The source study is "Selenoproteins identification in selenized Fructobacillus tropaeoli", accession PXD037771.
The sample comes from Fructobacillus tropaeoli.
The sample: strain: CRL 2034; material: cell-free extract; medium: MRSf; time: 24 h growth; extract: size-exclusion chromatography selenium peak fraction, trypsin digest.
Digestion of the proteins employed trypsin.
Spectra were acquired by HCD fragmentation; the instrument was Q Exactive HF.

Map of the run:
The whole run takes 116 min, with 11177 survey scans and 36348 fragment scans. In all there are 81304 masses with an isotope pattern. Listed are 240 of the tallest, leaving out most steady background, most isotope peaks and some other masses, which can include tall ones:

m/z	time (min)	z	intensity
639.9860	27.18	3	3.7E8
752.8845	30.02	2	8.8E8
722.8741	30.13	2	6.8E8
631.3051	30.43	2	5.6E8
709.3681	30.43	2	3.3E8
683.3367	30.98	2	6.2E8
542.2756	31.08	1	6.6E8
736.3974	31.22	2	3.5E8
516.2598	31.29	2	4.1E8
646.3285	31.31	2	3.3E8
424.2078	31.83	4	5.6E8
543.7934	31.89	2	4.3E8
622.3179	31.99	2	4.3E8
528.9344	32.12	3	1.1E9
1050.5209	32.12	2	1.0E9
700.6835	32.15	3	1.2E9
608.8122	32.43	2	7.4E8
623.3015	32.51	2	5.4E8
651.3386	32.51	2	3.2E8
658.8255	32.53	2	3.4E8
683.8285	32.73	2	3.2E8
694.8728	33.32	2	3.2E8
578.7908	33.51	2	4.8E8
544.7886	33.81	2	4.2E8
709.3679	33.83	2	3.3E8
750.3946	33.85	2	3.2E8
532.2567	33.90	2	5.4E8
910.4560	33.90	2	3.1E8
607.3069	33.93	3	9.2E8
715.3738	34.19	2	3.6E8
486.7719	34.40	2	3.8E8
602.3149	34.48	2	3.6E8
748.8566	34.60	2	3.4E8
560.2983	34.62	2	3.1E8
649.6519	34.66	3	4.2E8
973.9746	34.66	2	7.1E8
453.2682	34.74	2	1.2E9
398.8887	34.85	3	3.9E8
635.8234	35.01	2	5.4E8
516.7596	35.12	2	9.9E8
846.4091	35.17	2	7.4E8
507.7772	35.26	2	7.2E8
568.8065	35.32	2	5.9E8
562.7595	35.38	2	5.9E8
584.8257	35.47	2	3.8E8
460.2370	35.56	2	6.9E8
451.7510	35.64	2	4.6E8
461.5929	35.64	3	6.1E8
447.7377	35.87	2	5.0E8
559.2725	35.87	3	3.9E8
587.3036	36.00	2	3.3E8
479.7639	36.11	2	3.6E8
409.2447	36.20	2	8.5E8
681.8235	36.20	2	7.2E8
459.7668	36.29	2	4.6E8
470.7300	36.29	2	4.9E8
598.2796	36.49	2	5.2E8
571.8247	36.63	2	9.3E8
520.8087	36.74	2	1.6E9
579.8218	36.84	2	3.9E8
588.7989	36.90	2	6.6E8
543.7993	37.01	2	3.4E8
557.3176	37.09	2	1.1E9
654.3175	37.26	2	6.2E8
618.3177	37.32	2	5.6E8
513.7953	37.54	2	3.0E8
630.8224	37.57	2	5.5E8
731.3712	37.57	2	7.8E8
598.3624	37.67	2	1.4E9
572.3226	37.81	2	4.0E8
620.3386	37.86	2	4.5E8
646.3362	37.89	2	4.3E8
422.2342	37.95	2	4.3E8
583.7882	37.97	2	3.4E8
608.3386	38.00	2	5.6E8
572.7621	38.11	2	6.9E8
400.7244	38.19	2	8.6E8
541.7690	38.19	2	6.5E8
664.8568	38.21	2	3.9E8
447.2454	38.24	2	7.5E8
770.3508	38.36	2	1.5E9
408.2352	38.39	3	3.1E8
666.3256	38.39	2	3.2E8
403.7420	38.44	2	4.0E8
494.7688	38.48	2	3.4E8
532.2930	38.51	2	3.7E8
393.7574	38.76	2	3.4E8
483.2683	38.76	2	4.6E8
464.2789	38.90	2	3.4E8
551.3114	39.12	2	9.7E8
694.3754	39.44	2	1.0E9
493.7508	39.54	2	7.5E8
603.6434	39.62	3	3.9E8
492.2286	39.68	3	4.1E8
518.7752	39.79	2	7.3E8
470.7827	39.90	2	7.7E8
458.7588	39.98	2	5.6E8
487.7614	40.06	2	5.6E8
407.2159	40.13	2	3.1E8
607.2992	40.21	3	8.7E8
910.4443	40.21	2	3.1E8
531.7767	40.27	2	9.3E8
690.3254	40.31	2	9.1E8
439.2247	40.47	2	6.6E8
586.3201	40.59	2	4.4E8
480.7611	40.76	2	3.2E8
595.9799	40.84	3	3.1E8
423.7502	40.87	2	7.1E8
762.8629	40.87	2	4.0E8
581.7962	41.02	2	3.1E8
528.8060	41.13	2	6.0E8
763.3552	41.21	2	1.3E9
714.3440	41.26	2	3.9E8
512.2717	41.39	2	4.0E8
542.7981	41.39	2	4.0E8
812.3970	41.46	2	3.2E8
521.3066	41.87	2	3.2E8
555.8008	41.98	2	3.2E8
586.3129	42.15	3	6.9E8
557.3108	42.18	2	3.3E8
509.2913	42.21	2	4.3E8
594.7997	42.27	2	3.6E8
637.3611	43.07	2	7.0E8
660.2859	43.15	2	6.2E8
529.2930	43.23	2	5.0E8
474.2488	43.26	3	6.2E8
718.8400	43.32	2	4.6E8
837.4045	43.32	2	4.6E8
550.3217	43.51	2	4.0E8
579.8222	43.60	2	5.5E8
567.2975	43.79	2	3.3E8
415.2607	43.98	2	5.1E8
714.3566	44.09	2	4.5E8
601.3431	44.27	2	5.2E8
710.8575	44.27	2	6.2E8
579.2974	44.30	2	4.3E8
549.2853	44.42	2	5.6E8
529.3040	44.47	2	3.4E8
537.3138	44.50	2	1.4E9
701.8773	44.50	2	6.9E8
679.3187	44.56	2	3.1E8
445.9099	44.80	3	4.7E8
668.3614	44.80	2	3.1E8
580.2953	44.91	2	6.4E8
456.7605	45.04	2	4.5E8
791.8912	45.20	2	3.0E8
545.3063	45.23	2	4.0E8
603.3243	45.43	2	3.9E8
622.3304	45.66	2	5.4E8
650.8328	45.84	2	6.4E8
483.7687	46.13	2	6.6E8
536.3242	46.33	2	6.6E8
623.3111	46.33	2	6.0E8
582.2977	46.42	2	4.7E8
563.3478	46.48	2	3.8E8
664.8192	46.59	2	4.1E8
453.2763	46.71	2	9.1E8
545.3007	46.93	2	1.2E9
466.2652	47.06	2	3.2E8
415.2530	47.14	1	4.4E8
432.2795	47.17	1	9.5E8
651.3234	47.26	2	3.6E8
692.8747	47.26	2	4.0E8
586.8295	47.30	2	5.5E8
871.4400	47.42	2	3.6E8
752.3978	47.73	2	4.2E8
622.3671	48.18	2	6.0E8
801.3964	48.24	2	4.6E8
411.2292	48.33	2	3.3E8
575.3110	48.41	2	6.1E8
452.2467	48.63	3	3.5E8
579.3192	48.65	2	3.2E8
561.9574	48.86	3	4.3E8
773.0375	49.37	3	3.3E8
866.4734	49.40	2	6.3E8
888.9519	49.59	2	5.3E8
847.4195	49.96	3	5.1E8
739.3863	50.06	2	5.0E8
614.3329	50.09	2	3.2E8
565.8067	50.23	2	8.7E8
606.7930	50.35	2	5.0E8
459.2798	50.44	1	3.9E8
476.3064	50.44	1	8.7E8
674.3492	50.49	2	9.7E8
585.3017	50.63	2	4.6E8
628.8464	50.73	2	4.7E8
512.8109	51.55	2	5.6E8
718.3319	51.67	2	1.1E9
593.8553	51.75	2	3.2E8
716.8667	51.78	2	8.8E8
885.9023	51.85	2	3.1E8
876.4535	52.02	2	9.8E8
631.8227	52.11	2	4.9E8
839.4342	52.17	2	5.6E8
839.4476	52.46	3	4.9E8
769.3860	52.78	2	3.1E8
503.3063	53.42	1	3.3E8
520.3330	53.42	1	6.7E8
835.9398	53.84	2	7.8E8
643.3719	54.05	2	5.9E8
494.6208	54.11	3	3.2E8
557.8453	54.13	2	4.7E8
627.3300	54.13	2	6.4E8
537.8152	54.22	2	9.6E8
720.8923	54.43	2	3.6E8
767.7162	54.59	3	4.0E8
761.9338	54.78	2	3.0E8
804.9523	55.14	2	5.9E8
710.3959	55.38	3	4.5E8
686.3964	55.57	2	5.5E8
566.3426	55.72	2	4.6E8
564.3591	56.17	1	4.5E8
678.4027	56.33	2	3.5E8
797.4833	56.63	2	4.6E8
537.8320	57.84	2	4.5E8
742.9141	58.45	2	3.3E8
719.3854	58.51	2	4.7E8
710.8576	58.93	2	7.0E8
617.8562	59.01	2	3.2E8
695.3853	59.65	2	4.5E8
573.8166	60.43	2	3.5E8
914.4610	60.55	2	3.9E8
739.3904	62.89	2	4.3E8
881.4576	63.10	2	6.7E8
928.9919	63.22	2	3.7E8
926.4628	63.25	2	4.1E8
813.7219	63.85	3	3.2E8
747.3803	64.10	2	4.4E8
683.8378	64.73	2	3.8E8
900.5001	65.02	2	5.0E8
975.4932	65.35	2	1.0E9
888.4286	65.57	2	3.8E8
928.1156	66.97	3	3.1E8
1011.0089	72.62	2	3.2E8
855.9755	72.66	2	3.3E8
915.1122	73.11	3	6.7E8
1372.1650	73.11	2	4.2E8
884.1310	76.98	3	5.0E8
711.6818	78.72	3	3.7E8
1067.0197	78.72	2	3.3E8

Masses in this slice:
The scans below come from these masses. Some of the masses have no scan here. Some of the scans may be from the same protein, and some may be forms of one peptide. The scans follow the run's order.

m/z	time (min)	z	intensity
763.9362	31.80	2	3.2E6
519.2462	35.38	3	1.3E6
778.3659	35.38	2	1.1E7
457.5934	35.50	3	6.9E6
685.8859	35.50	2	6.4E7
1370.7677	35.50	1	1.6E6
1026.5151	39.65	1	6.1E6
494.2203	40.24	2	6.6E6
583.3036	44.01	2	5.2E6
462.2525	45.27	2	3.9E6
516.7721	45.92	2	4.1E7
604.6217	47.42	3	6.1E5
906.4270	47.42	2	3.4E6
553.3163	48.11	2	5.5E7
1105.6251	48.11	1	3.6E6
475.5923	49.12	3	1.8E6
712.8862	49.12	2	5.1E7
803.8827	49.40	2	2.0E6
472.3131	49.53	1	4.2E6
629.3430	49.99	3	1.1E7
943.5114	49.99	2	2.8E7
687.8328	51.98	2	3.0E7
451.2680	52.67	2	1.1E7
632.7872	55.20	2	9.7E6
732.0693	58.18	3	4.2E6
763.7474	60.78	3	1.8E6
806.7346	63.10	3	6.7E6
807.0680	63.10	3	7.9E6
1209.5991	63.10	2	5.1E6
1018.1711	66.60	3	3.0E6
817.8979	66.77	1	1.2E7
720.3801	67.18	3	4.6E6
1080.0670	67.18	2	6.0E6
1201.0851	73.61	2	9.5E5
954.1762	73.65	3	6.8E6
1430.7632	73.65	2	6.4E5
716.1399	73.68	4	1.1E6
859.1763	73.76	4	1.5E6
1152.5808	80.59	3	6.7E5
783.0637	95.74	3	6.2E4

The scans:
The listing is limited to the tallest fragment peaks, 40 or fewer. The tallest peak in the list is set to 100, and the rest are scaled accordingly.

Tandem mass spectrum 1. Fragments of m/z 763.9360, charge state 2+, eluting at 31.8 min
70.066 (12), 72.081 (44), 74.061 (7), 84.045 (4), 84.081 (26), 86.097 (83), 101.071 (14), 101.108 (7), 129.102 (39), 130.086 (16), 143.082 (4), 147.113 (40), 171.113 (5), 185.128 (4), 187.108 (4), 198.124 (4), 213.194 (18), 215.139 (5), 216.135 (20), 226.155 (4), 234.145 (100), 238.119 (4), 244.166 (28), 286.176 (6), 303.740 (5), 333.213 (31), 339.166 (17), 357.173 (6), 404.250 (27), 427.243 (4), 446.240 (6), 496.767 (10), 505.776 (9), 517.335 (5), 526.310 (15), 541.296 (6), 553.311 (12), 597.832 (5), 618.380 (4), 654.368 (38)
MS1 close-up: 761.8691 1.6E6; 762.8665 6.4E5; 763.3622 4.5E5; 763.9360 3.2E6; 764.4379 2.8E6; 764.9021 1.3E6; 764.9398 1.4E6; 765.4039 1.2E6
Sequences that fit:
1) RAQAVQPSATLAVSK (0.99)
From: Aminotransferase (R53137_KAKDMLNK_00159, A0ABN9YLL5)
Interpreted peaks: 234.145 y2; 86.097 imm(L/I); 72.081 imm(V); 147.113 y1; 129.102 y1-H2O; 654.368 b6; 333.213 y3; 404.250 y4; 84.081 imm(K-NH3); 216.135 y2-H2O; 130.086 y1-NH3; 526.310 b5; 101.071 imm(Q); 553.311 b11-H2O^2; 70.066 imm(P); 496.767 b10-H2O^2; 505.776 b10^2; 74.061 imm(T); 101.108 imm(K); 541.296 int. PSATLA; 286.176 int. ATL; 446.240 b9-H2O^2; 597.832 b12^2; 517.335 y5; 215.139 int. TL; 171.113 int. AV; 187.108 int. VS; 185.128 int. LA; 84.045 imm(Q-NH3); 427.243 b4; 618.380 y6

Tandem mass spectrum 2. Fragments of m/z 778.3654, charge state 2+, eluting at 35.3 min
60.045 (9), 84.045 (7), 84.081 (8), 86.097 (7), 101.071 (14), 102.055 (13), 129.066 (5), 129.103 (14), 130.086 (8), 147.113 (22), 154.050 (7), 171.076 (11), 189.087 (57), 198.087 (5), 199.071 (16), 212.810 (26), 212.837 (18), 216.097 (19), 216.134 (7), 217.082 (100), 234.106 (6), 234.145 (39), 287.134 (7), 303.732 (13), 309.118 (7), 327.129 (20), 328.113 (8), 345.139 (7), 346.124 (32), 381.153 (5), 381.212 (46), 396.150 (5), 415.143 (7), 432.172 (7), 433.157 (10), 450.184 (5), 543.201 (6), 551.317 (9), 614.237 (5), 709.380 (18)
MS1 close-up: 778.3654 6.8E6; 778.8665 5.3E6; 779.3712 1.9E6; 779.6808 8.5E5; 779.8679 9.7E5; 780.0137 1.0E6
Sequences that fit:
1) SEESQASQGTGIFSK (0.99)
From: Na+/citrate or Na+/malate symporter (CitS) (R53137_KAKDMLNK_00184, A0ABN9YMU9)
Interpreted peaks: 217.082 b2; 189.087 a2; 381.212 y3; 234.145 y2; 346.124 b3; 147.113 y1; 327.129 int. ESQ-H2O; 216.097 int. SQ; 199.071 b2-H2O; 101.071 imm(Q); 129.103 y1-H2O; 102.055 imm(E); 433.157 b4; 551.317 y5; 60.045 a1; 84.081 imm(K-NH3); 130.086 y1-NH3; 328.113 b3-H2O; 345.139 int. ESQ; 84.045 imm(E-H2O); 415.143 b4-H2O; 86.097 imm(L/I); 216.134 y2-H2O; 287.134 int. SQA; 543.201 b5-H2O; 614.237 b6-H2O; 198.087 int. SQ-H2O

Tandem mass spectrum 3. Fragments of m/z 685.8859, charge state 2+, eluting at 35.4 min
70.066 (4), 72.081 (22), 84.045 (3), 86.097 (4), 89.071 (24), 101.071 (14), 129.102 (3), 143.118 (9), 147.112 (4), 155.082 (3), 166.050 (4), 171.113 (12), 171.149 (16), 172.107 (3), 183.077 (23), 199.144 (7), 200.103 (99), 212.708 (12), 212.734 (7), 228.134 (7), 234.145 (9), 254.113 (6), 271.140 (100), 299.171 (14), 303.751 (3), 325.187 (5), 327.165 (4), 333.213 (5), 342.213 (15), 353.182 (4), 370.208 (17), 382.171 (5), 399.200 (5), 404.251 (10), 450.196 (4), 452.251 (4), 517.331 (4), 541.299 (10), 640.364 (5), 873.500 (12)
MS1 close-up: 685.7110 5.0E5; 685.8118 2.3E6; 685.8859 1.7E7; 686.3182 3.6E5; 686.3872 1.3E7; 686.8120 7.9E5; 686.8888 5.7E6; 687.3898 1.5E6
Compared with scan 1, this peptide measures about 156.10 Da lighter. Recurring here: that scan's y1, y2, y3, y4 and y5. Moved by the same mass: that scan's b4 to 271.140 (b3 here), b5 to 370.208 (b4 here).
Sequences that fit:
1) AQAVQPSATLAVSK (0.99)
From: Aminotransferase (R53137_KAKDMLNK_00159, A0ABN9YLL5)
Interpreted peaks: 271.140 b3; 200.103 b2; 183.077 b2-NH3; 72.081 imm(V); 370.208 b4; 342.213 a4; 299.171 int. QAV; 101.071 imm(Q); 873.500 y9; 171.113 int. AV; 541.299 int. PSATLA; 404.251 y4; 234.145 y2; 143.118 int. AV-CO; 228.134 int. VQ; 254.113 b3-NH3; 333.213 y3; 325.187 int. VQP; 70.066 imm(P); 147.112 y1; 517.331 y5; 353.182 b4-NH3; 86.097 imm(L/I); 172.107 a2; 84.045 imm(Q-NH3); 129.102 y1-H2O

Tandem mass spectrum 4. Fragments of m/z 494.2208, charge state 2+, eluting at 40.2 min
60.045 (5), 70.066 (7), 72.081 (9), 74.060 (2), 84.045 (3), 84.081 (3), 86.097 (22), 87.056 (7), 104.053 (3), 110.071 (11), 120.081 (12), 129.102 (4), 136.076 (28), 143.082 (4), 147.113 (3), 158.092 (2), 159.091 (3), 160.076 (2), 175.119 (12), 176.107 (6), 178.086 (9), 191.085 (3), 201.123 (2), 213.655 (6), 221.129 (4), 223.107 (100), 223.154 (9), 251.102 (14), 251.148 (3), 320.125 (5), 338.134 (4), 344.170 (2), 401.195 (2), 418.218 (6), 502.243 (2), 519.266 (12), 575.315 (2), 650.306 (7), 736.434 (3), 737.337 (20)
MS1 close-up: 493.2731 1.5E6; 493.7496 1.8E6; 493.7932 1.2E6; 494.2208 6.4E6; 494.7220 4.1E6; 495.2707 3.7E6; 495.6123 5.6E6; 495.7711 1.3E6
Sequences that fit:
1) SYSMTGWR (0.99)
From: Aminotransferase (R53137_KAKDMLNK_00159, A0ABN9YLL5)
Interpreted peaks: 223.107 a2; 136.076 imm(Y); 737.337 y6; 251.102 b2; 519.266 y4; 175.119 y1; 650.306 y5; 418.218 y3; 320.125 b3-H2O; 60.045 a1; 338.134 b3; 104.053 imm(M); 159.091 imm(W); 344.170 y2-NH3; 401.195 y3-NH3; 158.092 y1-NH3; 74.060 imm(T); 502.243 y4-NH3

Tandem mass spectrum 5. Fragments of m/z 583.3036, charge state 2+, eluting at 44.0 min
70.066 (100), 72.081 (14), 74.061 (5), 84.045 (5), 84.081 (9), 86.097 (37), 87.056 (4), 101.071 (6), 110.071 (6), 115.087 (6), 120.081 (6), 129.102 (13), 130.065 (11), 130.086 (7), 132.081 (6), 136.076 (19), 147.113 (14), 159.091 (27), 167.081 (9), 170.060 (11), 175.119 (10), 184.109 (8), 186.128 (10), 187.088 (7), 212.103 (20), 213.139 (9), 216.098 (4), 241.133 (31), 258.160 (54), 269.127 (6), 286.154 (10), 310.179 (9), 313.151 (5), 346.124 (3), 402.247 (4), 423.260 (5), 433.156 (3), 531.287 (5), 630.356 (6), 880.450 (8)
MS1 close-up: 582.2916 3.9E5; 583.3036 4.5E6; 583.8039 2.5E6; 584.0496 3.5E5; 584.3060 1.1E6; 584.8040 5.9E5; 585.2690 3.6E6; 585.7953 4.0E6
Sequences that fit:
1) WVSYVEQVR (0.85)
From: Aminotransferase (R53137_KAKDMLNK_00159, A0ABN9YLL5)
Interpreted peaks: 258.160 a2; 159.091 imm(W); 136.076 imm(Y); 72.081 imm(V); 175.119 y1; 286.154 b2; 880.450 y7; 630.356 y5; 101.071 imm(Q); 84.045 imm(E-H2O); 531.287 y4; 402.247 y3

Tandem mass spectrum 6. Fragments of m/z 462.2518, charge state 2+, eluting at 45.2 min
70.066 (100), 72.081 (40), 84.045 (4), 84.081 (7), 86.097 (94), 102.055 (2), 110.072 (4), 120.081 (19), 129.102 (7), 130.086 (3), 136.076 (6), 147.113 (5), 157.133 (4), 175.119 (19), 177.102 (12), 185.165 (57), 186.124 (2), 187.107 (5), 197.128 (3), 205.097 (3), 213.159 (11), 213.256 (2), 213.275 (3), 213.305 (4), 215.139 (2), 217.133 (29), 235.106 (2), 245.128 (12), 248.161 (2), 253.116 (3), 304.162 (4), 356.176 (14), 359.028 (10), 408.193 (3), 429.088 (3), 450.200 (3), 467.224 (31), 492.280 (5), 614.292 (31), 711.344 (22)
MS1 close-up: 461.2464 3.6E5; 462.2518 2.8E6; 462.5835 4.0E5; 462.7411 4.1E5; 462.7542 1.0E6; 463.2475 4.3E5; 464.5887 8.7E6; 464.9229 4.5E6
Sequences that fit:
1) LVPFYER (0.98)
From: Predicted N-acetyltransferase YhbS (YhbS) (FTRO_0041830, A0A3F3HF84)
Interpreted peaks: 70.066 imm(P); 86.097 imm(L/I); 185.165 a2; 72.081 imm(V); 614.292 y4; 467.224 y3; 217.133 int. PF-CO; 711.344 y5; 175.119 y1; 120.081 imm(F); 356.176 y5^2; 245.128 int. PF; 213.159 b2; 136.076 imm(Y); 84.045 imm(E-H2O); 304.162 y2; 408.193 int. PFY; 197.128 int. VP; 450.200 y3-NH3; 102.055 imm(E)

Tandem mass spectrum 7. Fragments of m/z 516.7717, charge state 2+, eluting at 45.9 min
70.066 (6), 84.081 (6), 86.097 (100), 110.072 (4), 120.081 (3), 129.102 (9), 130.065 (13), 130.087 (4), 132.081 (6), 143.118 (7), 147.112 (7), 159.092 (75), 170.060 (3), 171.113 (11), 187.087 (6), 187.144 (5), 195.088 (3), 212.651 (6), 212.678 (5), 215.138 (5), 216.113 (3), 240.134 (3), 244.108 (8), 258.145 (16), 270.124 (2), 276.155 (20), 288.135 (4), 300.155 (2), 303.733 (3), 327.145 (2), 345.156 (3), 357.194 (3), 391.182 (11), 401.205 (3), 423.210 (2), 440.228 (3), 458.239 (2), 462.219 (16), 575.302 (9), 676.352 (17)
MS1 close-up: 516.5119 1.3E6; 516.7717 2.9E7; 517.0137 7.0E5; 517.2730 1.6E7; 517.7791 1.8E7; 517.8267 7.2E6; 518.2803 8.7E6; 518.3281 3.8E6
Sequences that fit:
1) LGWTIADEK (0.99)
From: Aminotransferase (R53137_KAKDMLNK_00159, A0ABN9YLL5)
Interpreted peaks: 86.097 imm(L/I); 159.092 imm(W); 276.155 y2; 676.352 y6; 462.219 y4; 258.145 y2-H2O; 391.182 y3; 171.113 b2; 575.302 y5; 129.102 y1-H2O; 244.108 int. GW; 147.112 y1; 143.118 a2; 84.081 imm(K-NH3); 215.138 int. TI; 187.144 int. TI-CO; 130.087 y1-NH3; 288.135 int. WT; 216.113 int. GW-CO; 345.156 int. GWT; 401.205 int. TIAD; 357.194 b3; 440.228 b4-H2O; 458.239 b4; 327.145 int. GWT-H2O; 300.155 int. IAD; 423.210 y7-NH3^2; 270.124 int. WT-H2O

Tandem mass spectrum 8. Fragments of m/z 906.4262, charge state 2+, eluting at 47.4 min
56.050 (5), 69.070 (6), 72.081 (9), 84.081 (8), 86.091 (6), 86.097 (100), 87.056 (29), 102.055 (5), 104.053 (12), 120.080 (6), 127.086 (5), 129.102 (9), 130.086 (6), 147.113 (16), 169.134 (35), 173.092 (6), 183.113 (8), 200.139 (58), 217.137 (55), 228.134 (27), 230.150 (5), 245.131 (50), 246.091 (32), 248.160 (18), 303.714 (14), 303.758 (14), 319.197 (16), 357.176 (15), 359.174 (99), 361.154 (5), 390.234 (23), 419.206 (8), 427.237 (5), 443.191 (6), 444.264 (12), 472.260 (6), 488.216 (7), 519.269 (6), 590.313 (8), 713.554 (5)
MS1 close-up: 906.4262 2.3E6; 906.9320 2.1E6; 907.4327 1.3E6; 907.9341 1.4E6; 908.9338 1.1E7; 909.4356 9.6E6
Sequences that fit:
1) IMNIENSGFSEAEAATK (0.99)
From: Predicted N-acetyltransferase YhbS (YhbS) (FTRO_0041830, A0A3F3HF84)
Interpreted peaks: 86.097 imm(L/I); 359.174 b3; 200.139 int. NI-CO; 217.137 a2; 245.131 b2; 246.091 int. MN; 87.056 imm(N); 228.134 int. NI; 390.234 y4; 248.160 y2; 319.197 y3; 147.113 y1; 357.176 int. NIE; 444.264 a4; 104.053 imm(M); 129.102 y1-H2O; 590.313 y6; 84.081 imm(K-NH3); 488.216 int. MNIE; 120.080 imm(F); 130.086 y1-NH3; 472.260 b4; 173.092 int. AT; 102.055 imm(E); 230.150 y2-H2O

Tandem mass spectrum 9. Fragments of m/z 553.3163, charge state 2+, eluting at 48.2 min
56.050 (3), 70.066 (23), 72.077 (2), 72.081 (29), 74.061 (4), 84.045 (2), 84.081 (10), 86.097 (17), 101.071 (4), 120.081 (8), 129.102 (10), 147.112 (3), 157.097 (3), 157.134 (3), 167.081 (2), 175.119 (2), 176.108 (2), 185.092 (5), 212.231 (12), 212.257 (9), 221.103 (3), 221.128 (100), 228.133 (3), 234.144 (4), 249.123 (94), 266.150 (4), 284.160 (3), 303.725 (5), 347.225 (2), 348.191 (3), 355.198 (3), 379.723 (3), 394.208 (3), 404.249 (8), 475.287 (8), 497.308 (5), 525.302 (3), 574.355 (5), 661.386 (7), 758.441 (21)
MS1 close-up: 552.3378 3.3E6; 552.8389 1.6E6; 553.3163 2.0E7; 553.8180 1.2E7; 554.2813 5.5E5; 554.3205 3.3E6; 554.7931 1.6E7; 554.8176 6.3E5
Sequences that fit:
1) TFVPSVAGLSK (0.99)
From: DedA family protein (FTRO_0012290, A0A3F3HD09)
Interpreted peaks: 221.128 a2; 249.123 b2; 72.081 imm(V); 70.066 imm(P); 758.441 y8; 86.097 imm(L/I); 129.102 y1-H2O; 84.081 imm(K-NH3); 120.081 imm(F); 404.249 y4; 475.287 y5; 661.386 y7; 185.092 int. PS; 574.355 y6; 266.150 int. VPS-H2O; 234.144 y2; 74.061 a1; 348.191 b3; 147.112 y1; 284.160 int. VPS; 355.198 int. PSVA; 525.302 int. PSVAGL; 379.723 y8^2; 228.133 int. VAG; 157.097 int. PS-CO; 347.225 y3; 167.081 int. PS-H2O

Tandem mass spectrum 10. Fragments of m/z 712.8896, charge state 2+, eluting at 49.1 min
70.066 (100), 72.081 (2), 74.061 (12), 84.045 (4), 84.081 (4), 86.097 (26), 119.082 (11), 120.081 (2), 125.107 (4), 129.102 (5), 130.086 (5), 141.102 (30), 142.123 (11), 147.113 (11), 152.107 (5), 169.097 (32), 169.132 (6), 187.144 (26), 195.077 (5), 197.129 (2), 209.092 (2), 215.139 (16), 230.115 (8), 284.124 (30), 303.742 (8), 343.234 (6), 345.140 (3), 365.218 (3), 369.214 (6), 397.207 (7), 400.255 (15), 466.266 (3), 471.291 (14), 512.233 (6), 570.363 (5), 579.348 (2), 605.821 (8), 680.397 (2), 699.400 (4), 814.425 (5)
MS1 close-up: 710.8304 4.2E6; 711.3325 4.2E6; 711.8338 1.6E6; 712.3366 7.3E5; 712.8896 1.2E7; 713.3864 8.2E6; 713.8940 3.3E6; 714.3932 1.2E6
Sequences that fit:
1) LTPADLDEVAGPVK (0.90)
From: Aminotransferase (R53137_KAKDMLNK_00159, A0ABN9YLL5)
Interpreted peaks: 70.066 imm(P); 169.097 int. PA; 284.124 int. PAD; 141.102 int. PA-CO; 86.097 imm(L/I); 187.144 a2; 215.139 b2; 400.255 y4; 471.291 y5; 74.061 imm(T); 147.113 y1; 605.821 y12^2; 397.207 int. PADL; 512.233 int. PADLD; 343.234 y3; 130.086 y1-NH3; 814.425 y8; 129.102 y1-H2O; 570.363 y6; 84.081 imm(K-NH3); 84.045 imm(E-H2O); 699.400 y7; 365.218 b4-H2O; 197.129 b2-H2O; 72.081 imm(V)
Another precursor seems to contribute: TQDEGTLTLTFAK [z=2] - 230.115 b2; 345.140 b3; 466.266 y4; 579.348 y5; 680.397 y6

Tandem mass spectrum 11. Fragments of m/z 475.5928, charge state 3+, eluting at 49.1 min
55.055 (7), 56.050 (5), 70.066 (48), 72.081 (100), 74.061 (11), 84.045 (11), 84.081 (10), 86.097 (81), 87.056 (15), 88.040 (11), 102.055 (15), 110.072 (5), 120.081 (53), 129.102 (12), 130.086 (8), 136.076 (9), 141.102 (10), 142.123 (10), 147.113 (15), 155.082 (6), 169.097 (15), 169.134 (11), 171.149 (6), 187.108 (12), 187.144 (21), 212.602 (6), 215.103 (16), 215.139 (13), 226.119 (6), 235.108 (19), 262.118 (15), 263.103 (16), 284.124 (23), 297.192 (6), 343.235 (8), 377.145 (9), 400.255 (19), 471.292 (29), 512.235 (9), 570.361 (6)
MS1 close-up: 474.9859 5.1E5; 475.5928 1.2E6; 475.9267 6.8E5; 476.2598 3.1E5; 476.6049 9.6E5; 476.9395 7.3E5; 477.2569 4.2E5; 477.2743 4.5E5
The same neutral mass as scan 10, at another charge and at about the same time. Recurring here: that scan's b2, y1, y3, y4, y5 and y6.
Sequences that fit:
1) LTPADLDEVAGPVK (0.90)
From: Aminotransferase (R53137_KAKDMLNK_00159, A0ABN9YLL5)
Interpreted peaks: 72.081 imm(V); 86.097 imm(L/I); 70.066 imm(P); 471.292 y5; 284.124 int. PAD; 187.144 a2; 400.255 y4; 147.113 y1; 169.097 int. PA; 102.055 imm(E); 215.139 b2; 129.102 y1-H2O; 88.040 imm(D); 84.045 imm(E-H2O); 74.061 y1^2; 84.081 imm(K-NH3); 141.102 int. PA-CO; 512.235 int. PADLD; 343.235 y3; 130.086 y1-NH3; 570.361 y6; 155.082 int. GP; 226.119 int. AGP

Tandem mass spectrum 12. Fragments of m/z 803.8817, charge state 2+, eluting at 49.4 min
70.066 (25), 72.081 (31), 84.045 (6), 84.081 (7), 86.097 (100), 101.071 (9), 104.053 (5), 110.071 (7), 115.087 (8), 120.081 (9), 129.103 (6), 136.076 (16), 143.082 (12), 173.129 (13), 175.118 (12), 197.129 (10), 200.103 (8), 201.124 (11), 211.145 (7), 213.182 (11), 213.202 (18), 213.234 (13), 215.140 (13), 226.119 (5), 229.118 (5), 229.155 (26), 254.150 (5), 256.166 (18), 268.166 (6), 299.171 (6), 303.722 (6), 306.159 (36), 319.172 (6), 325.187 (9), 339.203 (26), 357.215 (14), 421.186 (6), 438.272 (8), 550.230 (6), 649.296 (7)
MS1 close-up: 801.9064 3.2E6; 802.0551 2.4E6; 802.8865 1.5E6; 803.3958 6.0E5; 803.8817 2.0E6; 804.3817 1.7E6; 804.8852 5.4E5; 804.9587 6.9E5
Sequences that fit:
1) AALTVDQQMVEDMR (0.99)
From: Aminotransferase (R53137_KAKDMLNK_00159, A0ABN9YLL5)
Interpreted peaks: 86.097 imm(L/I); 306.159 y2; 72.081 imm(V); 339.203 b4-H2O; 256.166 b3; 357.215 b4; 215.140 int. LT; 173.129 int. TV-CO; 175.118 y1; 143.082 b2; 201.124 int. TV; 197.129 int. LT-H2O; 101.071 imm(Q); 438.272 b5-H2O; 115.087 a2; 649.296 y5; 84.045 imm(E-H2O); 550.230 y4; 421.186 y3; 104.053 imm(M); 229.118 int. VE

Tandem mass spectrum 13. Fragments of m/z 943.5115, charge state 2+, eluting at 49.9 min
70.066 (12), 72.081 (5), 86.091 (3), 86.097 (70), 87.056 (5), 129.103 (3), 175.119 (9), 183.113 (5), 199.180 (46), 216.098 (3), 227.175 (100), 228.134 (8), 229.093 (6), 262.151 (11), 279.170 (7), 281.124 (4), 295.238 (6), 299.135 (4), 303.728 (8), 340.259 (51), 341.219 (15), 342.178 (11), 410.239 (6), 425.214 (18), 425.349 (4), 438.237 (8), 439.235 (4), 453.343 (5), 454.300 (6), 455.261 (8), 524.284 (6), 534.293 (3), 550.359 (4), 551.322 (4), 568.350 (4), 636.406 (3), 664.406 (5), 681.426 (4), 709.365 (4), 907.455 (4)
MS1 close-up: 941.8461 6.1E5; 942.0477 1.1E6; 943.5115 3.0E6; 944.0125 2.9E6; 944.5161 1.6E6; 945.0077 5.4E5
Sequences that fit:
1) LIILNNPSNPTGQVYSR (0.99)
From: Aminotransferase (R53137_KAKDMLNK_00159, A0ABN9YLL5)
Interpreted peaks: 227.175 b2; 86.097 imm(L/I); 340.259 b3; 199.180 a2; 425.214 y3; 341.219 int. ILN; 70.066 imm(P); 262.151 y2; 342.178 int. LNN; 175.119 y1; 228.134 int. LN; 455.261 int. ILNN; 524.284 y4; 229.093 int. NN; 454.300 int. IILN; 87.056 imm(N); 453.343 b4; 664.406 b6-NH3; 72.081 imm(V); 681.426 b6; 907.455 y8; 709.365 y6; 550.359 b5-NH3; 299.135 int. NPS; 425.349 a4; 281.124 int. NPS-H2O

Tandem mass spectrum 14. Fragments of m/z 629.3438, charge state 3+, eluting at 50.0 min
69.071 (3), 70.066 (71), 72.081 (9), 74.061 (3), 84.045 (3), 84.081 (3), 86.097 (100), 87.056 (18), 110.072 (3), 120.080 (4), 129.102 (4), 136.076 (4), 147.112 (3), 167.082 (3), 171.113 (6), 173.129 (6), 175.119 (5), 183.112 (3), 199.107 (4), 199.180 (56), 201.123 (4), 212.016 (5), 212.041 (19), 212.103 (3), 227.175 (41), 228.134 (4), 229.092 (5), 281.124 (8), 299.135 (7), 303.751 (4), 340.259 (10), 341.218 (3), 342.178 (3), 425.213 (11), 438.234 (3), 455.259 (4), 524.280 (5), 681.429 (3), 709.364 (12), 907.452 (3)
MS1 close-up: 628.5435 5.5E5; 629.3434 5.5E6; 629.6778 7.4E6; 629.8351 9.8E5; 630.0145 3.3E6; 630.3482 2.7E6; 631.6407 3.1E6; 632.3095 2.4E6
Same neutral mass as scan 13, at another charge and at about the same time. The peaks in common include that scan's b2, b3, b6, y1, y3, y4, y6 and y8.
Sequences that fit:
1) LIILNNPSNPTGQVYSR (0.99)
From: Aminotransferase (R53137_KAKDMLNK_00159, A0ABN9YLL5)
Interpreted peaks: 86.097 imm(L/I); 70.066 imm(P); 199.180 a2; 227.175 b2; 87.056 imm(N); 709.364 y6; 425.213 y3; 340.259 b3; 72.081 imm(V); 281.124 int. NPS-H2O; 299.135 int. NPS; 171.113 int. PT-CO; 229.092 int. NN; 175.119 y1; 524.280 y4; 199.107 int. PT; 136.076 imm(Y); 228.134 int. LN; 455.259 int. ILNN; 342.178 int. LNN; 681.429 b6; 84.045 imm(Q-NH3); 212.103 int. NP; 74.061 imm(T); 341.218 int. ILN; 907.452 y8

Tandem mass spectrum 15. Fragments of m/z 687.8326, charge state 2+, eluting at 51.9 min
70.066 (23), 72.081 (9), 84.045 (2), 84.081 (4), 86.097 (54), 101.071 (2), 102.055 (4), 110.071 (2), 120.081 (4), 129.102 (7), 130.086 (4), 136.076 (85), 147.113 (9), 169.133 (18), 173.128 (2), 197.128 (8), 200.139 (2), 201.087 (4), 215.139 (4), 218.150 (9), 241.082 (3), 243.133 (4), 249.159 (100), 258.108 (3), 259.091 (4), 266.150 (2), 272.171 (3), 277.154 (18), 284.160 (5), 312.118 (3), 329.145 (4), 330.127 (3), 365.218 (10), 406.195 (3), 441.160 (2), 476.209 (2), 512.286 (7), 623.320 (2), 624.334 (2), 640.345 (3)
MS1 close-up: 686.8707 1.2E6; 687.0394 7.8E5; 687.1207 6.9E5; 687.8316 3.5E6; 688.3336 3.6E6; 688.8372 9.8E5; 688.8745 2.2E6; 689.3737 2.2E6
Sequences that fit:
1) YIEEAEQFFAK (0.99)
From: DedA family protein (FTRO_0012290, A0A3F3HD09)
Interpreted peaks: 249.159 a2; 136.076 imm(Y); 86.097 imm(L/I); 277.154 b2; 365.218 y3; 218.150 y2; 147.113 y1; 512.286 y4; 129.102 y1-H2O; 243.133 int. IE; 130.086 y1-NH3; 120.081 imm(F); 201.087 int. EA; 259.091 int. EE; 102.055 imm(E); 329.145 int. AEQ; 215.139 int. IE-CO; 84.081 imm(K-NH3); 406.195 b3; 312.118 int. EEA-H2O; 241.082 int. EE-H2O; 640.345 y5; 258.108 int. EQ; 330.127 int. EEA; 84.045 imm(E-H2O); 200.139 y2-H2O; 623.320 y5-NH3; 101.071 imm(Q)

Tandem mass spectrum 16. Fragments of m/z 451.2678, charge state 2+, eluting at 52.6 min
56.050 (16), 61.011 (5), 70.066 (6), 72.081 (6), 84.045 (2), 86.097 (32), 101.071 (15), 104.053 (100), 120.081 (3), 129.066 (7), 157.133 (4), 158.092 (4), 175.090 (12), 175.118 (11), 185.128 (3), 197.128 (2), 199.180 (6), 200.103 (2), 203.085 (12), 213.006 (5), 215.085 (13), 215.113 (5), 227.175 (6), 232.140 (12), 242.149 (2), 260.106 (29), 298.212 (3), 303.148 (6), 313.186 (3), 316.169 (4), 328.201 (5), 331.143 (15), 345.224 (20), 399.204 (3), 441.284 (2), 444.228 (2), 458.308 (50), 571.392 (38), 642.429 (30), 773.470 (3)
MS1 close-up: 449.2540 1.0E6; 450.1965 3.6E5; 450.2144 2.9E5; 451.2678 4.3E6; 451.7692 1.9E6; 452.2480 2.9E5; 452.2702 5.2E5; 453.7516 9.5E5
Sequences that fit:
1) GAMAIILGR (0.99)
From: DedA family protein (FTRO_0012290, A0A3F3HD09)
Interpreted peaks: 104.053 imm(M); 458.308 y4; 571.392 y5; 86.097 imm(L/I); 642.429 y6; 260.106 b3; 345.224 y3; 101.071 a2; 331.143 b4; 203.085 int. AM; 232.140 y2; 175.090 int. AM-CO; 175.118 y1; 129.066 b2; 199.180 int. II-CO; 227.175 int. II; 303.148 a4; 328.201 y3-NH3; 215.113 y2-NH3; 316.169 int. MAI; 158.092 y1-NH3; 157.133 int. AI-CO; 185.128 int. AI; 298.212 int. AII; 773.470 y7; 444.228 b5; 441.284 y4-NH3

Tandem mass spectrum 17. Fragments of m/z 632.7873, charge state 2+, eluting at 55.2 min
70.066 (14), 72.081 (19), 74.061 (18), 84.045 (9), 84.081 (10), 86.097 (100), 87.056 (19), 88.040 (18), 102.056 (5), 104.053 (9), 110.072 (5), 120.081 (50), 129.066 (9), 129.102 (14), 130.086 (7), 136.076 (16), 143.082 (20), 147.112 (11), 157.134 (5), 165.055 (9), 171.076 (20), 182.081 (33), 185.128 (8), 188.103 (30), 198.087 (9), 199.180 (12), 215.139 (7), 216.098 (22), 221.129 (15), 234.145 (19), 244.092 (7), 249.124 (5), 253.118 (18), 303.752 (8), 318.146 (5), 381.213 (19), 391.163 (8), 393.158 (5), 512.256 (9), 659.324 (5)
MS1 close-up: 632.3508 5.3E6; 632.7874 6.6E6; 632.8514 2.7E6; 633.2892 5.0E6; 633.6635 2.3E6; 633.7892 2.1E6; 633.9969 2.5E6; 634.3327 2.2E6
Sequences that fit:
1) NTFENFMFSK (0.99)
From: DUF218 family (ElyC) (R53137_KAKDMLNK_00784, A0ABM9MU58)
Interpreted peaks: 120.081 imm(F); 188.103 a2; 216.098 b2; 234.145 y2; 87.056 a1; 381.213 y3; 74.061 imm(T); 129.102 y1-H2O; 147.112 y1; 84.081 imm(K-NH3); 512.256 y4; 198.087 b2-H2O; 84.045 imm(E-H2O); 104.053 imm(M); 391.163 int. FEN; 130.086 y1-NH3; 102.056 imm(E); 393.158 int. NFM; 659.324 y5

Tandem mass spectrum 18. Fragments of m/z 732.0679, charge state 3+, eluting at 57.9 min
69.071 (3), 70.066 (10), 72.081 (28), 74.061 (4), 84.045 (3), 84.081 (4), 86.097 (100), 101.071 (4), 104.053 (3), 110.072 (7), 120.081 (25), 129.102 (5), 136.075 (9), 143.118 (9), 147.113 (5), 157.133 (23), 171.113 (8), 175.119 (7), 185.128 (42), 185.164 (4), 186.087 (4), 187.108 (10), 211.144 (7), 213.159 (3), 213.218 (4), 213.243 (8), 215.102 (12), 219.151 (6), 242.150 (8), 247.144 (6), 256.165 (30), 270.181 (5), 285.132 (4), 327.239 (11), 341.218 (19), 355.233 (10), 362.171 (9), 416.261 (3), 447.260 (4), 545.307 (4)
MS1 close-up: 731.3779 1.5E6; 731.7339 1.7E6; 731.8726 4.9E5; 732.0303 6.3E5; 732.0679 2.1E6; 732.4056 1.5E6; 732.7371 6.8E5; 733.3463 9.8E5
Sequences that fit: no reliable match

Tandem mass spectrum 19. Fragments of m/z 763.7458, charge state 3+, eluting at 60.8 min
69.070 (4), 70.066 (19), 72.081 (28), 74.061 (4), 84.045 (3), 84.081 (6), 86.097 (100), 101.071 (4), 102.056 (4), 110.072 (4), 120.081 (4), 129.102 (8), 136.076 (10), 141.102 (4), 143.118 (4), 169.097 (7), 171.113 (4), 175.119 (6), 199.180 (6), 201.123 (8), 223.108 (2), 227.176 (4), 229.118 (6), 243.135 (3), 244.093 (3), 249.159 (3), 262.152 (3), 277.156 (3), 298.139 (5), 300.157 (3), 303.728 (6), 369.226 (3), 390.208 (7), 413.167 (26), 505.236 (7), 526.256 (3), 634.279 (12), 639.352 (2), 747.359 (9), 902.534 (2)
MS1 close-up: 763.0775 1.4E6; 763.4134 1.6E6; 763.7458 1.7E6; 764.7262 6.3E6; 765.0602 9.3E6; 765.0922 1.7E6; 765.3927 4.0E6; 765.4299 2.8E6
Sequences that fit:
1) KYLLEVGVPAEDIILEDQSR isolated at M+2 (0.90)
From: DUF218 family (ElyC) (R53137_KAKDMLNK_00784, A0ABM9MU58)
Interpreted peaks: 86.097 imm(L/I); 72.081 imm(V); 413.167 int. PAED; 70.066 imm(P); 634.279 y5; 136.076 imm(Y); 747.359 y6; 201.123 int. EV-CO; 390.208 y3; 505.236 y4; 169.097 int. PA; 175.119 y1; 84.081 imm(K-NH3); 199.180 int. LL-CO; 229.118 int. EV; 298.139 int. PAE; 227.176 int. LL; 102.056 imm(E); 141.102 int. PA-CO; 101.071 imm(Q); 249.159 int. YL-CO; 84.045 imm(E-H2O); 277.156 int. YL; 243.135 int. LE; 244.093 int. DQ; 262.152 y2; 902.534 b8

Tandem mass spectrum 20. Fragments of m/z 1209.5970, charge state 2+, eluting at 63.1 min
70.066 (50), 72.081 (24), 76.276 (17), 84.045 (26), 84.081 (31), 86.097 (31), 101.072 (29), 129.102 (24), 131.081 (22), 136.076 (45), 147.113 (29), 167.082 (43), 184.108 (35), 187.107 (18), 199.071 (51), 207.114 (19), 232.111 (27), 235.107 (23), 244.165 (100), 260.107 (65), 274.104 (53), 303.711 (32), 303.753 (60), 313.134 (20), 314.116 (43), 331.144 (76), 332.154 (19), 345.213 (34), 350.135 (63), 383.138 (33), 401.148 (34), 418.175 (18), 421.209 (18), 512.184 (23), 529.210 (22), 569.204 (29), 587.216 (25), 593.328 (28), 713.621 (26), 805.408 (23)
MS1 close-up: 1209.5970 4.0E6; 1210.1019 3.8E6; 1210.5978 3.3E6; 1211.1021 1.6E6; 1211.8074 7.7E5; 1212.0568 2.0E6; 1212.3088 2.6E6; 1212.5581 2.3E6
Sequences that fit:
1) QM[+15.9949]AAEGIDVINLGVGEPDFTTPK (0.90)
From: Aminotransferase (R53137_KAKDMLNK_00159, A0ABN9YLL5)
Interpreted peaks: 244.165 y2; 70.066 imm(P); 345.213 y3; 401.148 b4-NH3; 84.081 imm(K-NH3); 86.097 imm(L/I); 147.113 y1; 101.072 a1; 593.328 y5; 84.045 imm(E-H2O); 587.216 b6-NH3; 72.081 imm(V); 129.102 y1-H2O; 805.408 y7; 529.210 b5-H2O; 418.175 b4

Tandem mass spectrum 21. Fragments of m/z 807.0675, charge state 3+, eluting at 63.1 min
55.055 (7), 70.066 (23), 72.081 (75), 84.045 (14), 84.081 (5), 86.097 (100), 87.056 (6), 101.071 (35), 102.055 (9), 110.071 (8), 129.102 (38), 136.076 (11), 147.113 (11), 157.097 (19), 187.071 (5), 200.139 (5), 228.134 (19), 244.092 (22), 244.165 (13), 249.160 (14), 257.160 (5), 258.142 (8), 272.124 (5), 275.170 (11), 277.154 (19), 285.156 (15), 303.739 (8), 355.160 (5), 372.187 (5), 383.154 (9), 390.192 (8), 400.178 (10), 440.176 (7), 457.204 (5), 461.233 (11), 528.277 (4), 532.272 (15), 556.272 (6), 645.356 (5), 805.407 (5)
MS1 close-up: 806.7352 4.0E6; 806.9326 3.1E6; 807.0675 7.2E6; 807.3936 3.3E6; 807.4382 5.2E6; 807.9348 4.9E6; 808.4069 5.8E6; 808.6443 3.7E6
Sequences that fit: none found

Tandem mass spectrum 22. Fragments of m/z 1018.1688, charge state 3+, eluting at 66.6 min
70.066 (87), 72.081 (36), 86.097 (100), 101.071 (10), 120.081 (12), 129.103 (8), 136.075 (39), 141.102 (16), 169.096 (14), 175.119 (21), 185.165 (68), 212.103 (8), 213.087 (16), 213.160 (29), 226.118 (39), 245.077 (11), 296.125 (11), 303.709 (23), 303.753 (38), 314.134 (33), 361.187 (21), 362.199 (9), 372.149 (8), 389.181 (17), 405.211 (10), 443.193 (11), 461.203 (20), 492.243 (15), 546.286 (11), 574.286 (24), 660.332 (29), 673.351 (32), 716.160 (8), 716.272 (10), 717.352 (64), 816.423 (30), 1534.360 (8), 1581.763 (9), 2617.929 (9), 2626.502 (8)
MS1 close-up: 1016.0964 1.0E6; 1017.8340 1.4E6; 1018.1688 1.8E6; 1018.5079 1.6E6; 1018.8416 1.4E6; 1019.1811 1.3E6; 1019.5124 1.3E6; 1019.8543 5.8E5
Sequences that fit:
1) VIPDTFIVAYDEQENPAGYIVGPASTER isolated at M+1 (0.80)
2) VIPDTFIVAYDEQEN[+0.9840]PAGYIVGPASTER (0.05)
From: Predicted N-acetyltransferase YhbS (YhbS) (FTRO_0041830, A0A3F3HF84)
Interpreted peaks for the first candidate: 86.097 imm(L/I); 70.066 imm(P); 185.165 a2; 717.352 y7; 226.118 int. PAG; 136.075 imm(Y); 72.081 imm(V); 314.134 int. PDT; 673.351 b6; 816.423 y8; 660.332 y6; 213.160 b2; 574.286 int. PDTFI; 175.119 y1; 461.203 int. PDTF; 389.181 int. PAGY; 213.087 int. PD; 141.102 int. PA-CO; 492.243 y4; 169.096 int. PA; 120.081 imm(F); 245.077 int. DE; 296.125 int. PDT-H2O; 101.071 imm(Q); 405.211 y3; 212.103 int. NP

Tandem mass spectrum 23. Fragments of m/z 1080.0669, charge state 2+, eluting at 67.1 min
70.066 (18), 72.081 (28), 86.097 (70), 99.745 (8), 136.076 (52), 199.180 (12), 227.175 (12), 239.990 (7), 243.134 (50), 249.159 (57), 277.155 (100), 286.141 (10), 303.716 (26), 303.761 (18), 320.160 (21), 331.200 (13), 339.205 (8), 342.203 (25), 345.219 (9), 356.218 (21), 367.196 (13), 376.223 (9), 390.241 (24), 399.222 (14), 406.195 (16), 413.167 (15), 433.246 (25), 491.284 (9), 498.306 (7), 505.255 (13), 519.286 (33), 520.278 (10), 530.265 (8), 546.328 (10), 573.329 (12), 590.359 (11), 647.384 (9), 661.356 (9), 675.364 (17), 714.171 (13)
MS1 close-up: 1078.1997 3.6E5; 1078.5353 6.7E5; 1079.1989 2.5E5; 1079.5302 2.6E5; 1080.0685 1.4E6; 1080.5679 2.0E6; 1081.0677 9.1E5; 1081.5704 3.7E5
Sequences that fit:
1) YLLEVGVPAEDIILEDQSR (0.60)
From: DUF218 family (ElyC) (R53137_KAKDMLNK_00784, A0ABM9MU58), if the peptide is right
Interpreted peaks: 277.155 b2; 86.097 imm(L/I); 249.159 a2; 136.076 imm(Y); 243.134 int. LE; 519.286 b4; 72.081 imm(V); 342.203 int. LEV; 390.241 b3; 356.218 int. LLE; 70.066 imm(P); 675.364 b6; 413.167 int. PAED; 399.222 int. LEVG; 227.175 int. LL; 199.180 int. LL-CO; 286.141 int. EVG; 491.284 a4

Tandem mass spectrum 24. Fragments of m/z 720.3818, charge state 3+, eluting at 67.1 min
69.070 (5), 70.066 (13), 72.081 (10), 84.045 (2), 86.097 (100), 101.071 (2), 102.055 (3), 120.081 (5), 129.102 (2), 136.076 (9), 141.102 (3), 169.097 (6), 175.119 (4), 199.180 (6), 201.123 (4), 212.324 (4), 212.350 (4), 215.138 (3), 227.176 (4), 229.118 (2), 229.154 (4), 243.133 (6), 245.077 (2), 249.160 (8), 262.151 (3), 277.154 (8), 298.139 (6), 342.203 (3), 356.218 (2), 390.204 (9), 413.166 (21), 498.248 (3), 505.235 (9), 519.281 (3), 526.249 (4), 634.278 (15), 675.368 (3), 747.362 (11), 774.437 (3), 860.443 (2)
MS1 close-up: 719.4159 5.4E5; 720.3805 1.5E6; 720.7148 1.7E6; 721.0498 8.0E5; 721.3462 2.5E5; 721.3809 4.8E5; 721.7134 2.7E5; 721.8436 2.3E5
Sequences that fit:
1) YLLEVGVPAEDIILEDQSR (0.99)
From: DUF218 family (ElyC) (R53137_KAKDMLNK_00784, A0ABM9MU58)
Interpreted peaks: 86.097 imm(L/I); 413.166 int. PAED; 634.278 y5; 70.066 imm(P); 747.362 y6; 72.081 imm(V); 390.204 y3; 505.235 y4; 136.076 imm(Y); 277.154 b2; 249.160 a2; 298.139 int. PAE; 199.180 int. LL-CO; 169.097 int. PA; 243.133 int. LE; 227.176 int. LL; 201.123 int. EV-CO; 175.119 y1; 526.249 int. PAEDI; 675.368 b6; 262.151 y2; 141.102 int. PA-CO; 215.138 int. LE-CO; 102.055 imm(E); 342.203 int. LEV; 519.281 b4; 774.437 b7; 84.045 imm(E-H2O); 229.118 int. EV; 101.071 imm(Q); 245.077 int. ED; 356.218 int. LLE; 860.443 y7

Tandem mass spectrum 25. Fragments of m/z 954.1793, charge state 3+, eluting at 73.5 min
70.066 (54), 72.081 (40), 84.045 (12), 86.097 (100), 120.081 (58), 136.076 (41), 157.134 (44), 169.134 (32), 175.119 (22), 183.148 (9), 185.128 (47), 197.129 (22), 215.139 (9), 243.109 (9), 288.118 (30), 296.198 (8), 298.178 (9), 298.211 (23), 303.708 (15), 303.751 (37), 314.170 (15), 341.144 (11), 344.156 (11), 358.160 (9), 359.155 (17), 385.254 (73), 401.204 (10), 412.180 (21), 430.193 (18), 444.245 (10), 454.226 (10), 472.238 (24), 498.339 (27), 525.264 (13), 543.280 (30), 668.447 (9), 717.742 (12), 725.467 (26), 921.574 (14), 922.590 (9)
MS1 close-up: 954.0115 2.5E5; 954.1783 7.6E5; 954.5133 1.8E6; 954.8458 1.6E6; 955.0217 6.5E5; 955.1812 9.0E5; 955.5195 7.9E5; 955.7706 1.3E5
Sequences that fit:
1) AISEAAIEAIEGGQTSFYTPVGGILPLR (0.90)
From: Aminotransferase (R53137_KAKDMLNK_00159, A0ABN9YLL5)
Interpreted peaks: 86.097 imm(L/I); 385.254 y3; 120.081 imm(F); 70.066 imm(P); 185.128 b2; 157.134 a2; 136.076 imm(Y); 72.081 imm(V); 169.134 int. PV-CO; 288.118 int. SEA; 543.280 b6; 498.339 y4; 725.467 y7; 472.238 b5; 197.129 int. PV; 175.119 y1; 359.155 int. SEAA; 314.170 int. AIE; 525.264 b6-H2O; 84.045 imm(E-H2O); 344.156 int. GGQT; 444.245 a5; 454.226 b5-H2O; 401.204 b4; 668.447 y6; 298.178 int. TPV; 243.109 int. GGQ

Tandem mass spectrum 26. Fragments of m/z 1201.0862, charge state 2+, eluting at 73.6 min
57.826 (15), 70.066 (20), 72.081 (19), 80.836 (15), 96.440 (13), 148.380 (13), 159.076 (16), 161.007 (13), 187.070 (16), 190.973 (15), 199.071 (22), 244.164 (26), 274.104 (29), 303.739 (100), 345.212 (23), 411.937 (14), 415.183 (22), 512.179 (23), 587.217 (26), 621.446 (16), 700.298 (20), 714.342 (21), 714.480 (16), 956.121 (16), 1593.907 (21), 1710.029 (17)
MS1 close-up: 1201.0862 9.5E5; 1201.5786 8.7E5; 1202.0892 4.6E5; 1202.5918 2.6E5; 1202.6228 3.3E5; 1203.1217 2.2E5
Sequences that fit:
1) [-17.0265]-QM[+15.9949]AAEGIDVINLGVGEPDFTTPK (0.60)
From: Aminotransferase (R53137_KAKDMLNK_00159, A0ABN9YLL5), if the peptide is right
Interpreted peaks: 244.164 y2; 587.217 b6; 512.179 b5-H2O; 345.212 y3; 415.183 int. EGID; 700.298 b7; 70.066 imm(P); 72.081 imm(V)

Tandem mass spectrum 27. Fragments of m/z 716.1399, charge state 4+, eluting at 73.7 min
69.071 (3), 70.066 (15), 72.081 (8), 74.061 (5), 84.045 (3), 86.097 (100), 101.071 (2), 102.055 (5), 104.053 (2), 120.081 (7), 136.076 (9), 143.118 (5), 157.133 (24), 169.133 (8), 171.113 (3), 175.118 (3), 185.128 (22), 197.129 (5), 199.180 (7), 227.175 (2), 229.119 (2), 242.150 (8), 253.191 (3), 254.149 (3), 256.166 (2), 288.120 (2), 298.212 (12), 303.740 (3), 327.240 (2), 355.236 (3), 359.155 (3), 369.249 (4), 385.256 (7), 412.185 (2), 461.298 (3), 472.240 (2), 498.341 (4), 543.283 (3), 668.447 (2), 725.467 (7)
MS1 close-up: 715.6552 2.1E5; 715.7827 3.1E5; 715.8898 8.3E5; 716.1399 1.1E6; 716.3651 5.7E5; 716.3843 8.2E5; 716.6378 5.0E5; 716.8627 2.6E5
Sequences that fit:
1) AISEAAIEAIEGGQTSFYTPVGGILPLR isolated at M+1 (0.90)
From: Aminotransferase (R53137_KAKDMLNK_00159, A0ABN9YLL5)
Interpreted peaks: 86.097 imm(L/I); 157.133 a2; 185.128 b2; 70.066 imm(P); 136.076 imm(Y); 169.133 int. PV-CO; 72.081 imm(V); 725.467 y7; 385.256 y3; 120.081 imm(F); 199.180 int. IL-CO; 102.055 imm(E); 197.129 int. PV; 74.061 imm(T); 143.118 int. GI-CO; 498.341 y4; 543.283 b6; 359.155 int. SEAA; 171.113 int. GI; 461.298 y9^2; 84.045 imm(E-H2O); 175.118 y1; 254.149 b3-H2O; 227.175 int. IL; 472.240 b5; 668.447 y6; 256.166 int. AAI; 288.120 int. SEA; 101.071 imm(Q); 412.185 int. FYT

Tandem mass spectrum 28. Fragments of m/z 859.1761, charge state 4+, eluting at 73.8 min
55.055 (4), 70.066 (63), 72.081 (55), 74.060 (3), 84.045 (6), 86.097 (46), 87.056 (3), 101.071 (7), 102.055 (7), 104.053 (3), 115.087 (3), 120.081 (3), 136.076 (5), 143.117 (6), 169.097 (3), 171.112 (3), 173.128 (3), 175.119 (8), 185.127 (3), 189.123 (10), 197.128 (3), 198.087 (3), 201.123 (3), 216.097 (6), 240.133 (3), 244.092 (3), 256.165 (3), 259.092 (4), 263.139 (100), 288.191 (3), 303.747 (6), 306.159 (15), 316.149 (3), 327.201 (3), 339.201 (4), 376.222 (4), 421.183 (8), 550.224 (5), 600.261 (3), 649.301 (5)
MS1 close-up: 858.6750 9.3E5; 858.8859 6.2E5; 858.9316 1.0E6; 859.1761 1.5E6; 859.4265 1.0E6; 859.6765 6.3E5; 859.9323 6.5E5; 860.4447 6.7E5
Sequences that fit:
1) LLGHMTSNPAAVSQYAALAALTVDQQMVEDMR isolated at M+2 (0.60)
From: Aminotransferase (R53137_KAKDMLNK_00159, A0ABN9YLL5), if the peptide is right
Interpreted peaks: 70.066 imm(P); 72.081 imm(V); 86.097 imm(L/I); 306.159 y2; 175.119 y1; 421.183 y3; 101.071 imm(Q); 102.055 imm(E); 84.045 imm(E-H2O); 216.097 int. SQ; 143.117 int. LG-CO; 550.224 y4; 649.301 y5; 136.076 imm(Y); 339.201 int. PAAV; 240.133 int. PAA; 173.128 int. TV-CO; 256.165 int. AAL; 244.092 int. DQ; 185.127 int. AL; 169.097 int. PA; 171.112 int. LG; 201.123 int. TV; 316.149 y5-H2O^2; 327.201 int. AALA; 74.060 imm(T); 87.056 imm(N); 104.053 imm(M); 198.087 int. SQ-H2O

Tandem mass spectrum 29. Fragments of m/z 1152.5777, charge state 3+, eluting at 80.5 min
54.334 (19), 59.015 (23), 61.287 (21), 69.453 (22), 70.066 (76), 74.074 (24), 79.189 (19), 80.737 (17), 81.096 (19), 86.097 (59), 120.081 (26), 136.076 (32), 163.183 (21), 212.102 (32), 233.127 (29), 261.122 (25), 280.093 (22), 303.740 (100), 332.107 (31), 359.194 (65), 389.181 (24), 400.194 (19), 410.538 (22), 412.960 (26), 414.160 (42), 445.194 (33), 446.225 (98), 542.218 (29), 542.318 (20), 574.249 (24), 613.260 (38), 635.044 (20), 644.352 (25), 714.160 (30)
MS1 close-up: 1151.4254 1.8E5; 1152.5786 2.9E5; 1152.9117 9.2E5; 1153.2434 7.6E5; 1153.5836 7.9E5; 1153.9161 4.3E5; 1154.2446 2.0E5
Sequences that fit:
1) YISDELFETSVPNSDQAPYQTILSLVVSPDK (0.40)
From: Predicted N-acetyltransferase YhbS (YhbS) (FTRO_0041830, A0A3F3HF84), if the peptide is right
Interpreted peaks: 446.225 y4; 70.066 imm(P); 359.194 y3; 86.097 imm(L/I); 414.160 int. PNSD; 613.260 int. PNSDQA; 445.194 int. ISDE; 136.076 imm(Y); 332.107 int. SDE; 542.218 int. PNSDQ; 120.081 imm(F); 644.352 y6; 389.181 int. PYQ

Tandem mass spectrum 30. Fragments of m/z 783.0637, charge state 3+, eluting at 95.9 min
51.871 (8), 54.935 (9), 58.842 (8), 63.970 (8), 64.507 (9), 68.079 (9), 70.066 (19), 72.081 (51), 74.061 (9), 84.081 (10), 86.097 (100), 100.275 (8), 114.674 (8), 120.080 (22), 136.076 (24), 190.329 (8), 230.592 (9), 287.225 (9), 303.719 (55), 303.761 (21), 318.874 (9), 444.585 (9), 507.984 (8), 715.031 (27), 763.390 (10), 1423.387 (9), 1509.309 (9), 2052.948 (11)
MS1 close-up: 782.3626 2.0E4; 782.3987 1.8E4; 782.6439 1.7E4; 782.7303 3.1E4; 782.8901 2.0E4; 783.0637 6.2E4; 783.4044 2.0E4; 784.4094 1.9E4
Sequences that fit: not identified

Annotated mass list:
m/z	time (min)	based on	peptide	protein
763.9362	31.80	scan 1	RAQAVQPSATLAVSK	Aminotransferase (A0ABN9YLL5)
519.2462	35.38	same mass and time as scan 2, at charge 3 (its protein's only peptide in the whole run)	SEESQASQGTGIFSK	Na+/citrate or Na+/malate symporter (CitS) (A0ABN9YMU9) (rests on one peptide)
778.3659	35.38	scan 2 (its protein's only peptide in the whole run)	SEESQASQGTGIFSK	Na+/citrate or Na+/malate symporter (CitS) (A0ABN9YMU9) (rests on one peptide)
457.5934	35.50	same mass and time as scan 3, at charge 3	AQAVQPSATLAVSK	Aminotransferase (A0ABN9YLL5)
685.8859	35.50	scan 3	AQAVQPSATLAVSK	Aminotransferase (A0ABN9YLL5)
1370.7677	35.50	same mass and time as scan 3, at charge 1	AQAVQPSATLAVSK	Aminotransferase (A0ABN9YLL5)
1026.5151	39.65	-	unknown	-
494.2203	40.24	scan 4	SYSMTGWR	Aminotransferase (A0ABN9YLL5)
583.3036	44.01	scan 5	WVSYVEQVR	Aminotransferase (A0ABN9YLL5)
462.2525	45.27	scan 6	LVPFYER	Predicted N-acetyltransferase YhbS (YhbS) (A0A3F3HF84)
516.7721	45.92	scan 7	LGWTIADEK	Aminotransferase (A0ABN9YLL5)
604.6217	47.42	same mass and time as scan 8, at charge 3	IMNIENSGFSEAEAATK	Predicted N-acetyltransferase YhbS (YhbS) (A0A3F3HF84)
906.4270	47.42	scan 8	IMNIENSGFSEAEAATK	Predicted N-acetyltransferase YhbS (YhbS) (A0A3F3HF84)
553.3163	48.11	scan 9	TFVPSVAGLSK	DedA family protein (A0A3F3HD09)
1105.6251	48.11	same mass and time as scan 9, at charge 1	TFVPSVAGLSK	DedA family protein (A0A3F3HD09)
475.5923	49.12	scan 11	LTPADLDEVAGPVK	Aminotransferase (A0ABN9YLL5)
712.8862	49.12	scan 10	LTPADLDEVAGPVK	Aminotransferase (A0ABN9YLL5)
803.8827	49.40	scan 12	AALTVDQQMVEDMR	Aminotransferase (A0ABN9YLL5)
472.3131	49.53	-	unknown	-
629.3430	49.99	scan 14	LIILNNPSNPTGQVYSR	Aminotransferase (A0ABN9YLL5)
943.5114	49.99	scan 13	LIILNNPSNPTGQVYSR	Aminotransferase (A0ABN9YLL5)
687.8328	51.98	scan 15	YIEEAEQFFAK	DedA family protein (A0A3F3HD09)
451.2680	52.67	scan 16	GAMAIILGR	DedA family protein (A0A3F3HD09)
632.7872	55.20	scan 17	NTFENFMFSK	DUF218 family (ElyC) (A0ABM9MU58)
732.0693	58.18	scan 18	unknown	-
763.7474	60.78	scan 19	KYLLEVGVPAEDIILEDQSR isolated at M+2	DUF218 family (ElyC) (A0ABM9MU58)
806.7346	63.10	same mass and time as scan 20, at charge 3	QM[+15.9949]AAEGIDVINLGVGEPDFTTPK	Aminotransferase (A0ABN9YLL5)
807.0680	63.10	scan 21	unknown	-
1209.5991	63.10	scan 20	QM[+15.9949]AAEGIDVINLGVGEPDFTTPK	Aminotransferase (A0ABN9YLL5)
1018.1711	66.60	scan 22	VIPDTFIVAYDEQENPAGYIVGPASTER isolated at M+1 (uncertain)	Predicted N-acetyltransferase YhbS (YhbS) (A0A3F3HF84)
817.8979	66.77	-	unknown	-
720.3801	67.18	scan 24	YLLEVGVPAEDIILEDQSR	DUF218 family (ElyC) (A0ABM9MU58)
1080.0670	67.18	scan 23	YLLEVGVPAEDIILEDQSR (uncertain)	DUF218 family (ElyC) (A0ABM9MU58), if the peptide is right
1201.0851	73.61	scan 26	[-17.0265]-QM[+15.9949]AAEGIDVINLGVGEPDFTTPK (uncertain)	Aminotransferase (A0ABN9YLL5), if the peptide is right
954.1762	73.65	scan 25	AISEAAIEAIEGGQTSFYTPVGGILPLR	Aminotransferase (A0ABN9YLL5)
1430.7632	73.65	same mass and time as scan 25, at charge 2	AISEAAIEAIEGGQTSFYTPVGGILPLR	Aminotransferase (A0ABN9YLL5)
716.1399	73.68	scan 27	AISEAAIEAIEGGQTSFYTPVGGILPLR isolated at M+1	Aminotransferase (A0ABN9YLL5)
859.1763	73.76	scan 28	LLGHMTSNPAAVSQYAALAALTVDQQMVEDMR isolated at M+2 (uncertain)	Aminotransferase (A0ABN9YLL5), if the peptide is right
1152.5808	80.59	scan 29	YISDELFETSVPNSDQAPYQTILSLVVSPDK (only a guess)	Predicted N-acetyltransferase YhbS (YhbS) (A0A3F3HF84), if the peptide is right
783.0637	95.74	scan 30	unknown	-

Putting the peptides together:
- Scans 1, 3, 4, 5, 7, 10, 11, 12, 13, 14, 20, 25 and 27: 10 peptides of Aminotransferase (R53137_KAKDMLNK_00159, A0ABN9YLL5). These scans cover residues 10-24, 28-78, 129-137, 155-185, 241-257 and 283-296 of its 395 residues. Scans 26 and 28 may belong here too.
- Scans 6, 8 and 22: 3 peptides of Predicted N-acetyltransferase YhbS (YhbS) (FTRO_0041830, A0A3F3HF84). These scans cover residues 16-32, 41-68 and 132-138 of its 163 residues. Scan 29 may belong here too.
- Scans 9, 15 and 16: 3 peptides of DedA family protein (FTRO_0012290, A0A3F3HD09). These scans cover residues 114-124, 126-134 and 141-151 of its 219 residues.
- Scans 17, 19 and 24: 3 peptides of DUF218 family (ElyC) (R53137_KAKDMLNK_00784, A0ABM9MU58). These scans cover residues 222-251 of its 339 residues. Scan 23 may belong here too.